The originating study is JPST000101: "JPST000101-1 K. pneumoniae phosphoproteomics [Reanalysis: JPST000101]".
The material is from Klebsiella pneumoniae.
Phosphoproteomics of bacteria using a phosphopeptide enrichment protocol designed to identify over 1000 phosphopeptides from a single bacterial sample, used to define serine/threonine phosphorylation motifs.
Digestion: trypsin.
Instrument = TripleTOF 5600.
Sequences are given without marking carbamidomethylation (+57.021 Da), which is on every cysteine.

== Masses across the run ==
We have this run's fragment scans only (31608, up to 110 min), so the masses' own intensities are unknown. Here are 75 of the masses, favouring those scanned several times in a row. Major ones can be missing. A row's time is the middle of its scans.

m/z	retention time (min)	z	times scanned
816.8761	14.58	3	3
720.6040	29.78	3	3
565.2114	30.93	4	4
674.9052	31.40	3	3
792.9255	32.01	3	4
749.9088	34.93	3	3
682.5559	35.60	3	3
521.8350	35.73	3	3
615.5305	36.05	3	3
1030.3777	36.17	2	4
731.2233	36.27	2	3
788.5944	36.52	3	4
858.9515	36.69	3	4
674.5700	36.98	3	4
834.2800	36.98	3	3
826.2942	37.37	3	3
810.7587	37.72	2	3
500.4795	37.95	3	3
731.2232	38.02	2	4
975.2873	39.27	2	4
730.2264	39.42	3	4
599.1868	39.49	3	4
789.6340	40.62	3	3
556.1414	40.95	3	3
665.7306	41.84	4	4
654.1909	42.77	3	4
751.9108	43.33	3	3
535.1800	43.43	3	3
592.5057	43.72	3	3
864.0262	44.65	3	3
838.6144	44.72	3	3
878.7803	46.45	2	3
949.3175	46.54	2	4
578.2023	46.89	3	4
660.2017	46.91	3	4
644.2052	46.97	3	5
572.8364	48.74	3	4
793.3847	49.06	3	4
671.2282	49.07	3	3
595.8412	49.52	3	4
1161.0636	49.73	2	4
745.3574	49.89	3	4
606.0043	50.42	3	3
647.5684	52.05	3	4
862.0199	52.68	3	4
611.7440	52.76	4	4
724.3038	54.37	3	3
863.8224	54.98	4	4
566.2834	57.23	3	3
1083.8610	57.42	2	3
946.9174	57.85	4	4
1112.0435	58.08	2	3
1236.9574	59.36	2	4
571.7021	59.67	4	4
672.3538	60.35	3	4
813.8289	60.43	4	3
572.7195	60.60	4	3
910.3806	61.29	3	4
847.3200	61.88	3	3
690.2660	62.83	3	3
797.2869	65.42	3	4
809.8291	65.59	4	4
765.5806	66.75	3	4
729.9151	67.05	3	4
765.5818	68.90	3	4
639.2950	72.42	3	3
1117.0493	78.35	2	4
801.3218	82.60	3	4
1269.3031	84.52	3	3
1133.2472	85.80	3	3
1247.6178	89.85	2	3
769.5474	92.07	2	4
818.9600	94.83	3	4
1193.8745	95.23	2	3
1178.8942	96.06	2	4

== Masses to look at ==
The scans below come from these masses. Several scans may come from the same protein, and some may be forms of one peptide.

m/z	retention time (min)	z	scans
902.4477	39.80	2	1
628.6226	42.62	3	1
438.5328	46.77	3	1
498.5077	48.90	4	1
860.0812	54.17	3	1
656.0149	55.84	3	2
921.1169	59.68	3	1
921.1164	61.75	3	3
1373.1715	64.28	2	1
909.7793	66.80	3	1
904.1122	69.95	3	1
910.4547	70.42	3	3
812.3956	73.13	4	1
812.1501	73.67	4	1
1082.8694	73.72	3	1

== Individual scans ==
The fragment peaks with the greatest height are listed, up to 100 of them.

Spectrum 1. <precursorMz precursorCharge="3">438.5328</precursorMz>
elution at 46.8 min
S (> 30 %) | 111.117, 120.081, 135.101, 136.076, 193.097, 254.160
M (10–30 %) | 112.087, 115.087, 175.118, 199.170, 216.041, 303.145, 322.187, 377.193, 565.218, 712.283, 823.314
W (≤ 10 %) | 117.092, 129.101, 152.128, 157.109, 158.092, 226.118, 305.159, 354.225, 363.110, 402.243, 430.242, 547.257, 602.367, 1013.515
Fragment ions: y1 +R at 175.118 | y2 +F at 322.187 | y3 +Y(+79.97) at 565.218 | y4 +F at 712.283 | y7^2 +RPQ at 547.257 | b3 +GYR at 377.193 | y1-H2O at 157.109 | y1-NH3 at 158.092 | y2-NH3 at 305.159 | y5-NH3 at 823.314 | a2 at 193.097 | internal PQ at 226.118 | internal RP at 254.160 | imm(R-NH3) at 112.087 | imm(F) at 120.081 | imm(Y) at 136.076 | imm(Y(ph)) at 216.041
Interpretation: GYRPQFY(+79.97)FR
Estimated confidence: 99%
Lower-ranked matches: none close

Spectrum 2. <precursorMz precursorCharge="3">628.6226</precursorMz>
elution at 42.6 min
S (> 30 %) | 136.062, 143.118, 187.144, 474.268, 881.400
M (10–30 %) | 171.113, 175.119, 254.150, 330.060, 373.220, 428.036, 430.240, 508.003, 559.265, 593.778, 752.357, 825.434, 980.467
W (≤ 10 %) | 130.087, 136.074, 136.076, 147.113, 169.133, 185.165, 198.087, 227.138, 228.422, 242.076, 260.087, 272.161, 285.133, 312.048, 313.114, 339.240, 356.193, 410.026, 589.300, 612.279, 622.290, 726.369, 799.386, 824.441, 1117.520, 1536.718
Fragment ions: y1 +R at 175.119 | y3 +PT at 373.220 | y4 +T at 474.268 | y5 +D at 589.300 | y6 +Y at 752.357 | y7 +E at 881.400 | y8 +V at 980.467 | y9 +H at 1117.520 | y9^2 at 559.265 | b2 +GI at 171.113 | b3 +T at 272.161 | y3-NH3 at 356.193 | y10-H3PO4^2 at 593.778 | b3-H2O at 254.150 | a2 at 143.118 | imm(Y) at 136.076
Interpretation: GITINTS(+79.97)HVEYDTPTR
Estimated confidence: 90%
Lower-ranked matches: GITINT(+79.97)SHVEYDTPTR 5%
The site of the modification is ambiguous.

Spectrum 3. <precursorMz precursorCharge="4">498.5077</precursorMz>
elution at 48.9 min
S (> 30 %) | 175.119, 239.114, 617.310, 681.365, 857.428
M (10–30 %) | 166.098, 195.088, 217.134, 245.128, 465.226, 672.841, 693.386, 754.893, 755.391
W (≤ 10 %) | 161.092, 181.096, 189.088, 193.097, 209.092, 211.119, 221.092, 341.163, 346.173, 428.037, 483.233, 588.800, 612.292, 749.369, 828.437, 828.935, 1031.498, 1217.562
Fragment ions: y1 +R at 175.119 | y6 at 857.428 | y8^2 +YR at 588.800 | y9^2 +G at 617.310 | y10^2 +K at 681.365 | y11^2 +F at 754.893 | b2 +HT at 239.114 | b4 +PF at 483.233 | y10-NH3^2 at 672.841 | b4-H2O at 465.226 | b5-H2O at 612.292 | a2 at 211.119 | internal GY-CO at 193.097 | internal PF-CO at 217.134 | internal GY at 221.092 | internal PF at 245.128 | internal TPF at 346.173 | y11^2 isotope at 755.391
Interpretation: HTPFFKGYRPQFYFR
Estimated confidence: 99%
Lower-ranked matches: none close

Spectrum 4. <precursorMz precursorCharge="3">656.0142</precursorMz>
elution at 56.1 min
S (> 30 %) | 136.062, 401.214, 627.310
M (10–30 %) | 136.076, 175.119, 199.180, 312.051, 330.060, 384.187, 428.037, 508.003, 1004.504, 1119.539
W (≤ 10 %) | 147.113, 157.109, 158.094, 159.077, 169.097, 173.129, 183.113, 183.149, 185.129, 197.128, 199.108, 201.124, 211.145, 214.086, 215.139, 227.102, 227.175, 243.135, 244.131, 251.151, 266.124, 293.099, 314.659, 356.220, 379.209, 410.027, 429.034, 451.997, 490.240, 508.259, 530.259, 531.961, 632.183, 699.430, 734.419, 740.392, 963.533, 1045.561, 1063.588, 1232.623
Fragment ions: y1 +R at 175.119 | y3 +PE at 401.214 | y4 +E at 530.259 | y5 +P at 627.310 | y6 +I at 740.392 | y8 +TY at 1004.504 | y9 +D at 1119.539 | y10 +L at 1232.623 | b2 +II at 227.175 | b3 +E at 356.220 | b7 at 734.419 | b10 +LDT at 1063.588 | y1-H2O at 157.109 | y1-NH3 at 158.094 | y3-NH3 at 384.187 | b10-H2O at 1045.561 | a2 at 199.180 | internal IP-CO at 183.149 | internal LA at 185.129 | internal PE-CO at 199.108 | internal IP at 211.145 | internal IE-CO at 215.139 | internal PE at 227.102 | internal IE at 243.135 | internal HL at 251.151 | internal AGH at 266.124 | internal LAGH at 379.209 | imm(Y) at 136.076
Interpretation: IIELAGHLDTYIPEPER
Estimated confidence: 99%
Lower-ranked matches: none close

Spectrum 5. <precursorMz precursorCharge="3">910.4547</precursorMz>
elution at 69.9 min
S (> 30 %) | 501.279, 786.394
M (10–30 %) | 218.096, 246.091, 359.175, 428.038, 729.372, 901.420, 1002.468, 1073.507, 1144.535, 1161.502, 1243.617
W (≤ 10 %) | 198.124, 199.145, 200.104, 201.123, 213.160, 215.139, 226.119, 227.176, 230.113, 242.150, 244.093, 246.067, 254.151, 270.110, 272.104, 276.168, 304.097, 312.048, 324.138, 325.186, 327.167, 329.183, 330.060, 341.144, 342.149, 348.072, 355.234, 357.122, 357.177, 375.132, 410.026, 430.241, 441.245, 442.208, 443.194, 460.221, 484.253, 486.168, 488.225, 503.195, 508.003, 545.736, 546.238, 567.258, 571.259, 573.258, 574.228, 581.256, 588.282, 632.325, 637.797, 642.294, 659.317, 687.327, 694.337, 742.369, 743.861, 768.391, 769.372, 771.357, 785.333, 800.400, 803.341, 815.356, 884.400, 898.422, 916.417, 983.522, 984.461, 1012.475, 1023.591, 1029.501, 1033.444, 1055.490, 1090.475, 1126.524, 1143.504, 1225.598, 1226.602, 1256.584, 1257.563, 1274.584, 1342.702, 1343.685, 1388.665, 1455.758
Fragment ions: y2 +TR at 276.168 | y4 +PQ at 501.279 | y5 +M at 632.325 | y6 +P at 729.372 | y7 +G at 786.394 | y8 +D at 901.420 | y9 +T at 1002.468 | y10 +A at 1073.507 | y11 +A at 1144.535 | y12 +V at 1243.617 | y14 +LV at 1455.758 | b2 +NM at 246.091 | b3 +I at 359.175 | b4 +T at 460.221 | b6 +GA at 588.282 | b7 +A at 659.317 | b10 +QMD at 1033.444 | b11 +G at 1090.475 | b12 +A at 1161.502 | b13 +I at 1274.584 | y4-NH3 at 484.253 | y7-H2O at 768.391 | y8-NH3 at 884.400 | y9-H2O at 984.461 | y10-H2O at 1055.490 | y11-H2O at 1126.524 | y12-H2O at 1225.598 | b3-NH3 at 342.149 | b4-H2O at 442.208 | b4-NH3 at 443.194 | b6-NH3 at 571.259 | b7-NH3 at 642.294 | b8-H2O at 769.372 | b12-H2O at 1143.504 | b13-H2O at 1256.584 | b13-NH3 at 1257.563 | a2 at 218.096 | internal PQ-CO at 198.124 | internal VV at 199.145 | internal AQ at 200.104 | internal LV at 213.160 | internal IT at 215.139 | internal PQ at 226.119 | internal IL at 227.176 | internal QT at 230.113 | internal GAI at 242.150 | internal DGA at 244.093 | internal DGP at 270.110 | internal MDG at 304.097 | internal PQT at 327.167 | internal GAIL at 355.234 | internal DGAI at 357.177 | internal QMD at 375.132 | y12-H2O isotope at 1226.602
Interpretation: NMITGAAQMDGAILVVAATDGPMPQTR
Estimated confidence: 99%
Lower-ranked matches: none close

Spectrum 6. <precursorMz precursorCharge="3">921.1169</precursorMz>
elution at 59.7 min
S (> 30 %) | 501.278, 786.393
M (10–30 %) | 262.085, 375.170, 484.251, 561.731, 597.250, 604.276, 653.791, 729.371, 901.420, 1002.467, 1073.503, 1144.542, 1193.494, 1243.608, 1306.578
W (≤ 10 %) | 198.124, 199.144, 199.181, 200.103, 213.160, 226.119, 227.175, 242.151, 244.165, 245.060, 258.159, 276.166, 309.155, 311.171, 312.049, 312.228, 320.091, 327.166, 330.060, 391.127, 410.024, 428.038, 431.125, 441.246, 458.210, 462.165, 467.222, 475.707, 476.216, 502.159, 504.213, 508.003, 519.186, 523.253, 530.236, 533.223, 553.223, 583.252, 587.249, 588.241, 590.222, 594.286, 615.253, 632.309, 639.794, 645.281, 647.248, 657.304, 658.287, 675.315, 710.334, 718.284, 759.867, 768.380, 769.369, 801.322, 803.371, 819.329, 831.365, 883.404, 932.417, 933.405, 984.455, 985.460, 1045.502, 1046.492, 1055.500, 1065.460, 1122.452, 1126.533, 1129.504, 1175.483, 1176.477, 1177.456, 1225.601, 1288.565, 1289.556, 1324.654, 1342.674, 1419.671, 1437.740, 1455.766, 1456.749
Compared with scan 5, the neutral mass is about 31.99 Da heavier. The peaks in common include scan 5's y6, y7, y8, y9, y10, y11, y12 and y14. Shifted by that mass: that scan's b11 to 1122.452, b12 to 1193.494, b13 to 1306.578.
Fragment ions: y2 +TR at 276.166 | y4 +PQ at 501.278 | y6 +PM at 729.371 | y7 +G at 786.393 | y8 +D at 901.420 | y9 +T at 1002.467 | y10 +A at 1073.503 | y11 +A at 1144.542 | y12 +V at 1243.608 | y13 +V at 1342.674 | y14 +L at 1455.766 | b2 +NM(+15.99) at 262.085 | b3 +I at 375.170 | b4 +T at 476.216 | b6 +GA at 604.276 | b7 +A at 675.315 | b8 +Q at 803.371 | b11 +M(+15.99)DG at 1122.452 | b12 +A at 1193.494 | b13 +I at 1306.578 | b14 +L at 1419.671 | y2-H2O at 258.159 | y4-NH3 at 484.251 | y7-H2O at 768.380 | y7-NH3 at 769.369 | y8-H2O at 883.404 | y9-H2O at 984.455 | y10-H2O at 1055.500 | y11-H2O at 1126.533 | y12-H2O at 1225.601 | y14-H2O at 1437.740 | b2-NH3 at 245.060 | b3-CH4SO at 311.171 | b4-H2O at 458.210 | b6-NH3 at 587.249 | b7-H2O at 657.304 | b7-NH3 at 658.287 | b12-H2O at 1175.483 | b13-H2O at 1288.565 | b13-NH3 at 1289.556 | internal PQ-CO at 198.124 | internal VV at 199.144 | internal IL-CO at 199.181 | internal AQ at 200.103 | internal LV at 213.160 | internal PQ at 226.119 | internal IL at 227.175 | internal GAI at 242.151 | internal PQT-H2O at 309.155 | internal LVV at 312.228 | internal M(+15.99)DG at 320.091 | internal PQT at 327.166 | internal QM(+15.99)D at 391.127 | internal AQM(+15.99)D at 462.165 | y9-H2O isotope at 985.460 | b12-H2O isotope at 1176.477
Interpretation: NM(+15.99)ITGAAQM(+15.99)DGAILVVAATDGPMPQTR
Estimated confidence: 99%
Lower-ranked matches: none close

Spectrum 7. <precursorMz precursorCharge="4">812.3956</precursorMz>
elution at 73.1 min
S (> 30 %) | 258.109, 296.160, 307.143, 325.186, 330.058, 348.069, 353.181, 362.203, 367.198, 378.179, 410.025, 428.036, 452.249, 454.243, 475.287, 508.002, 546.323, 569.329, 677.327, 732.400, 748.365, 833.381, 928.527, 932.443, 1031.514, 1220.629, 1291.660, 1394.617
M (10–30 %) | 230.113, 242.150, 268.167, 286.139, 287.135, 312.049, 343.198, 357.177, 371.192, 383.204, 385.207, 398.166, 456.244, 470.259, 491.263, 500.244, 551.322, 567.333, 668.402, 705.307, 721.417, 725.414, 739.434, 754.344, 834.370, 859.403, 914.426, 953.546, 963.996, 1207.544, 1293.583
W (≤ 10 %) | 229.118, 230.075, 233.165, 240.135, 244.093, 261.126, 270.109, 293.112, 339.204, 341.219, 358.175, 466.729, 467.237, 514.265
Fragment ions: y2 +CK at 307.143 | y3 +A at 378.179 | y4 +L at 491.263 | y6 +GE at 677.327 | y7 +A at 748.365 | y12 at 1293.583 | y13 +T at 1394.617 | b3 +EAG at 258.109 | b4 +I at 371.192 | b5 +V at 470.259 | b6 +V at 569.329 | b7 +V at 668.402 | b8 +A at 739.434 | y8-NH3 at 859.403 | b4-H2O at 353.181 | b5-H2O at 452.249 | b6-H2O at 551.322 | b8-H2O at 721.417 | a3 at 230.113 | a4 at 343.198 | internal AGI at 242.150 | internal GAD at 244.093 | internal AVD at 286.139 | internal AGIV at 341.219 | internal DVAA at 357.177 | internal VAVD at 385.207
Interpretation: EAGIVVVAVDVAAEGADATITSDNTQAGELACK picked at isotope +1
Estimated confidence: 85%
Lower-ranked matches: none close

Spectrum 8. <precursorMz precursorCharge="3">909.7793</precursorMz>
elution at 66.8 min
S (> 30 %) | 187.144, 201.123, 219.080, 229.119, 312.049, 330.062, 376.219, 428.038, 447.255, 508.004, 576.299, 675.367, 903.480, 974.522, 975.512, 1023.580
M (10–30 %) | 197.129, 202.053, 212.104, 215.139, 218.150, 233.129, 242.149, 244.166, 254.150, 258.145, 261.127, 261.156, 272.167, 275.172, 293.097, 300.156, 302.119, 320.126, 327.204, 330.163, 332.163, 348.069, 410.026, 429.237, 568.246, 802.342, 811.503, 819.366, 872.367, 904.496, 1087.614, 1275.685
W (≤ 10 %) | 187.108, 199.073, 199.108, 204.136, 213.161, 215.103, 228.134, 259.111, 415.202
Fragment ions: y2 +AK at 218.150 | y3 +G at 275.172 | y4 +T at 376.219 | y5 +A at 447.255 | y6 +E at 576.299 | y7 +V at 675.367 | y9 +DL at 903.480 | y10 +A at 974.522 | y13 +TSL at 1275.685 | b2 +AM(+15.99) at 219.080 | b3 +T at 320.126 | y2-NH3 at 201.123 | y3-NH3 at 258.145 | b3-H2O at 302.119 | b4-H2O at 415.202 | internal LAD at 300.156
Interpretation: AM(+15.99)TLFWQHGYEATSLADLVEATGAK picked at isotope +1
Estimated confidence: 98%
Lower-ranked matches: none close

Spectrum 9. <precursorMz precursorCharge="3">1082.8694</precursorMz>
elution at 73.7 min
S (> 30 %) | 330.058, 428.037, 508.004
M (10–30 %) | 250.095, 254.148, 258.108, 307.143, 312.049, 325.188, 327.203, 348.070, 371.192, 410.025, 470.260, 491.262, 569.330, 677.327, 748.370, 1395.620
Fragment ions: y2 +CK at 307.143 | y4 +LA at 491.262 | y6 +GE at 677.327 | y7 +A at 748.370 | b3 +EAG at 258.108 | b4 +I at 371.192 | b5 +V at 470.260 | b6 +V at 569.330
Interpretation: EAGIVVVAVDVAAEGADATITSDNTQAGELACK picked at isotope +1
Estimated confidence: 70%
Lower-ranked matches: EAGIVVVAVDVAAEGADATITSDN(+0.98)TQAGELACK 15%
Either deamidation, or the instrument picked a heavier isotope.

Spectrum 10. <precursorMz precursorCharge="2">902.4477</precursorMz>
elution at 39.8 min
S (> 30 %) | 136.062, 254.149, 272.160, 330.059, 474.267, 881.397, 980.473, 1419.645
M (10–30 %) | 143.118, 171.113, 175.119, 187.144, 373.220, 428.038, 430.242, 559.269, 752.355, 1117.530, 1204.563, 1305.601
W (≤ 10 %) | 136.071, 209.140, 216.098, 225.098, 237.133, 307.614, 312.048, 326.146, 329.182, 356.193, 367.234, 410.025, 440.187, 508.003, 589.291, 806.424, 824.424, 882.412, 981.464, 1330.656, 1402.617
Relative to scan 2, this peptide measures about 79.97 Da lighter. Recurring here: that scan's y3, y4, y5, y6, y7, y8, y9 and y9^2.
Fragment ions: y1 +R at 175.119 | y3 +PT at 373.220 | y4 +T at 474.267 | y5 +D at 589.291 | y6 +Y at 752.355 | y7 +E at 881.397 | y8 +V at 980.473 | y9 +H at 1117.530 | y9^2 at 559.269 | y10 +S at 1204.563 | y11 +T at 1305.601 | y12 +N at 1419.645 | b2 +GI at 171.113 | b3 +T at 272.160 | b8 at 824.424 | y3-NH3 at 356.193 | y12-NH3 at 1402.617 | b3-H2O at 254.149 | b4-H2O at 367.234 | b8-H2O at 806.424 | a2 at 143.118 | internal HV-CO at 209.140 | internal NT at 216.098 | internal SH at 225.098 | internal HV at 237.133 | internal TSH at 326.146 | internal TIN at 329.182 | internal NTSH at 440.187
Interpretation: GITINTSHVEYDTPTR
Estimated confidence: 99%
Lower-ranked matches: none close

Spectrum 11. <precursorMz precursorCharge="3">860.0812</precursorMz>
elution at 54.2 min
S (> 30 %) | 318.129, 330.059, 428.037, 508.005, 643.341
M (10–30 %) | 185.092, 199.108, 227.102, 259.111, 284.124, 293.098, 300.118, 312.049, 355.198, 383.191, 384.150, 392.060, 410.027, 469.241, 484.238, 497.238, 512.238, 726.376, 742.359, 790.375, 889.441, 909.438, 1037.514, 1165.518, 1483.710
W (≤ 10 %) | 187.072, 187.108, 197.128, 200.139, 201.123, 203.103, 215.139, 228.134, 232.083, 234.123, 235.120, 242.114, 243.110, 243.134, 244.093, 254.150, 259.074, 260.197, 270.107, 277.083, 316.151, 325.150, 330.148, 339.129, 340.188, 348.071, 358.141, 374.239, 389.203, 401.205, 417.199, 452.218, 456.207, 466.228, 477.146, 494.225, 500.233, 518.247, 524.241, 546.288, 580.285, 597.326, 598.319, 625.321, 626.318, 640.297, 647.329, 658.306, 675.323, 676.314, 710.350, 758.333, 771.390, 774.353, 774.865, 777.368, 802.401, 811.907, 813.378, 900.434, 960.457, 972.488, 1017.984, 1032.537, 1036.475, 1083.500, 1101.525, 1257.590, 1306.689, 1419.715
Fragment ions: y2 +IK at 260.197 | y3 +N at 374.239 | y5 +GD at 546.288 | y6 +P at 643.341 | y7 +M(+15.99) at 790.375 | y8 +V at 889.441 | y9 +M(+15.99) at 1036.475 | y10 +E at 1165.518 | y14^2 at 774.353 | b2 +TT at 203.103 | b3 +D at 318.129 | b4 +V at 417.199 | b5 +T at 518.247 | b7 +GT at 676.314 | y6-H2O at 625.321 | y6-NH3 at 626.318 | y7-CH4SO at 726.376 | y9-CH4SO at 972.488 | y10-CH4SO at 1101.525 | y14-CH4SO at 1483.710 | y14-CH4SO^2 at 742.359 | b2-H2O at 185.092 | b3-H2O at 300.118 | b5-H2O at 500.233 | b7-H2O at 658.306 | b8-H2O at 771.390 | b9-H2O at 900.434 | a4 at 389.203 | internal PGD at 270.107 | internal PEG at 284.124 | internal TDV at 316.151 | internal ELP at 340.188 | internal PEGV at 383.191 | internal PGDN at 384.150 | internal GTIE at 401.205 | internal PGDNI at 497.238 | internal PEGVE at 512.238
Interpretation: TTDVTGTIELPEGVEM(+15.99)VM(+15.99)PGDNIK
Estimated confidence: 99%
Lower-ranked matches: none close

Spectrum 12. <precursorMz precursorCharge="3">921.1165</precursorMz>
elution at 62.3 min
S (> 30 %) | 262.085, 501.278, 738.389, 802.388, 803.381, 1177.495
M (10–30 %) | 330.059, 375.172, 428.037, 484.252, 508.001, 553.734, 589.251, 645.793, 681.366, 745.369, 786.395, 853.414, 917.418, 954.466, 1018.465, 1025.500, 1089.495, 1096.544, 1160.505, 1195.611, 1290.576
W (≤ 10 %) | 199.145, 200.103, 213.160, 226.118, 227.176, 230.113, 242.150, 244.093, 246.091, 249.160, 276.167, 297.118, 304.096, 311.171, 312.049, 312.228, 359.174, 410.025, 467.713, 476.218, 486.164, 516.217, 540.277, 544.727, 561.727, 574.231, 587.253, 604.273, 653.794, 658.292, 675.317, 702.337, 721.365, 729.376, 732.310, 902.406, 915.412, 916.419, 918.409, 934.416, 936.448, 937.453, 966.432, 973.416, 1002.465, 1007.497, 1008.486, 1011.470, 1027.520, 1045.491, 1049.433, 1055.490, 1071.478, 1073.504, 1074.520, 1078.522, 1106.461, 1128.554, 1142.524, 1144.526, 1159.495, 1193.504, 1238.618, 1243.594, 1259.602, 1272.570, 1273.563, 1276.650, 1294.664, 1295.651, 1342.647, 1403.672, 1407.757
The same precursor as scan 6, but 3 min later. A modification may sit on another residue here, which would move the fragments between the two sites. Recurring here: scan 6's b2, b3, b4, b6, b7, b8, y2 and y4.
Fragment ions: y2 +TR at 276.167 | y4 +PQ at 501.278 | y6 +PM(+15.99) at 745.369 | y7 +G at 802.388 | y8 +D at 917.418 | y9 +T at 1018.465 | y10 +A at 1089.495 | y12 +VA at 1259.602 | b2 +NM(+15.99) at 262.085 | b3 +I at 375.172 | b4 +T at 476.218 | b6 +GA at 604.273 | b7 +A at 675.317 | b8 +Q at 803.381 | b9 +M at 934.416 | b10 +D at 1049.433 | b11 +G at 1106.461 | b12 +A at 1177.495 | b13 +I at 1290.576 | b14 +L at 1403.672 | y4-NH3 at 484.252 | y6-CH4SO at 681.366 | y7-CH4SO at 738.389 | y8-CH4SO at 853.414 | y9-CH4SO at 954.466 | y10-CH4SO at 1025.500 | y10-H2O at 1071.478 | y11-CH4SO at 1096.544 | y11-H2O at 1142.524 | y12-CH4SO at 1195.611 | y14-CH4SO at 1407.757 | b3-CH4SO at 311.171 | b5-NH3 at 516.217 | b6-CH4SO at 540.277 | b6-NH3 at 587.253 | b7-NH3 at 658.292 | b9-H2O at 916.419 | b12-H2O at 1159.495 | b13-H2O at 1272.570 | b13-NH3 at 1273.563 | internal GAA at 200.103 | internal TGA at 230.113 | internal GAI at 242.150 | internal DGA at 244.093 | internal MDG at 304.096 | internal LVV at 312.228
Interpretation: NM(+15.99)ITGAAQMDGAILVVAATDGPM(+15.99)PQTR
Estimated confidence: 99%
Lower-ranked matches: none close

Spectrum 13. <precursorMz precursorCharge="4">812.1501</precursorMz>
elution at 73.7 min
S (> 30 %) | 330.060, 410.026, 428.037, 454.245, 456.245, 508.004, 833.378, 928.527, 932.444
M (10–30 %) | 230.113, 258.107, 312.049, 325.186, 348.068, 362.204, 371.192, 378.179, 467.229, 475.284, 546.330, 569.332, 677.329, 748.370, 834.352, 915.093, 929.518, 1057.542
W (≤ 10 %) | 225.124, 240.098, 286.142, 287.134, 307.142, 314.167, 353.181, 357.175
Fragment ions: y2 +CK at 307.142 | y3 +A at 378.179 | y6 +GEL at 677.329 | y7 +A at 748.370 | b3 +EAG at 258.107 | b4 +I at 371.192 | b6 +VV at 569.332 | b3-H2O at 240.098 | b4-H2O at 353.181 | a3 at 230.113
Interpretation: EAGIVVVAVDVAAEGADATITSDNTQAGELACK
Estimated confidence: 60%
Lower-ranked matches: none close
Likely interfering peptide: TQGAAAFEGVVIAYEPVWAIGTGK (3+, m/z 812.43): b3 at 287.134 | y4 at 362.204 | y5 at 475.284 | b9 at 833.378 | y9 at 928.527 | b10 at 932.444

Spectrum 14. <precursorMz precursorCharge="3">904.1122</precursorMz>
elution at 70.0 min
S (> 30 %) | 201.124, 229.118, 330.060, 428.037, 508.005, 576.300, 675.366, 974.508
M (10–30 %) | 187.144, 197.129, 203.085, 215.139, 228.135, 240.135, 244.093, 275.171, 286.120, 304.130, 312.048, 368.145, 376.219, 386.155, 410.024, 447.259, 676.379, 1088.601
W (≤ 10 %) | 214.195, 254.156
Fragment ions: y3 +GAK at 275.171 | y4 +T at 376.219 | y5 +A at 447.259 | y6 +E at 576.300 | y7 +V at 675.366 | y10 +ADL at 974.508 | b2 +AM at 203.085 | b3 +T at 304.130 | y2-NH3 at 201.124 | b3-H2O at 286.120
Interpretation: AMTLFWQHGYEATSLADLVEATGAK
Estimated confidence: 90%
Lower-ranked matches: none close

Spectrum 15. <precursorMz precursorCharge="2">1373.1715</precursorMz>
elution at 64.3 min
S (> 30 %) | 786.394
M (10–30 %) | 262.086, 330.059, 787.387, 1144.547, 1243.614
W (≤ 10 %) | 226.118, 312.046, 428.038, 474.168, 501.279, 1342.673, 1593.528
Relative to scan 12, this peptide measures about 16.00 Da lighter. The peaks in common include scan 12's b2 and y4. Moved by the same mass: that scan's y7 to 786.394, y12 to 1243.614.
Fragment ions: y4 at 501.279 | y7 +GPM at 786.394 | y11 at 1144.547 | y12 +V at 1243.614 | y13 +V at 1342.673 | b2 +NM(+15.99) at 262.086 | internal PQ at 226.118
Interpretation: NM(+15.99)ITGAAQMDGAILVVAATDGPMPQTR
Estimated confidence: 50%
Lower-ranked matches: NMITGAAQM(+15.99)DGAILVVAATDGPMPQTR 10%
The site of the modification is ambiguous.

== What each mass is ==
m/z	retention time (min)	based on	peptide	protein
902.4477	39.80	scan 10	GITINTSHVEYDTPTR	tufA
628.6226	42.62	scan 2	GITINTS(+79.97)HVEYDTPTR (site uncertain)	tufA
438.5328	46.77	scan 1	GYRPQFY(+79.97)FR	tufA
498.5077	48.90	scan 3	HTPFFKGYRPQFYFR	tufA
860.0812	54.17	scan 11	TTDVTGTIELPEGVEM(+15.99)VM(+15.99)PGDNIK	tufA
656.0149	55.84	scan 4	IIELAGHLDTYIPEPER	tufA
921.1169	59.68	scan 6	NM(+15.99)ITGAAQM(+15.99)DGAILVVAATDGPMPQTR	tufA
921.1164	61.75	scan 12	NM(+15.99)ITGAAQMDGAILVVAATDGPM(+15.99)PQTR	tufA
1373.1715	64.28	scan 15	NM(+15.99)ITGAAQMDGAILVVAATDGPMPQTR (uncertain)	tufA, if the peptide is right
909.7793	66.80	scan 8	AM(+15.99)TLFWQHGYEATSLADLVEATGAK picked at isotope +1	Transcriptional regulator TetR family (A0A2X3FRD2)
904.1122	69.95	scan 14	AMTLFWQHGYEATSLADLVEATGAK	Transcriptional regulator TetR family (A0A2X3FRD2)
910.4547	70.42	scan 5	NMITGAAQMDGAILVVAATDGPMPQTR	tufA
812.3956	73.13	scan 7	EAGIVVVAVDVAAEGADATITSDNTQAGELACK picked at isotope +1	Transcriptional regulator (A0A483IMN1)
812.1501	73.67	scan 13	EAGIVVVAVDVAAEGADATITSDNTQAGELACK (uncertain)	Transcriptional regulator (A0A483IMN1), if the peptide is right
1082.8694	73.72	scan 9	EAGIVVVAVDVAAEGADATITSDNTQAGELACK picked at isotope +1 (uncertain)	Transcriptional regulator (A0A483IMN1)

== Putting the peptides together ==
- Scans 1, 2, 3, 4, 5, 6, 10, 11 and 12: 6 peptides of Elongation factor Tu (tufA, A6TEX7). These scans cover residues 60-75, 91-117, 189-205 and 320-358 of its 394 residues. Scan 15 may belong here too.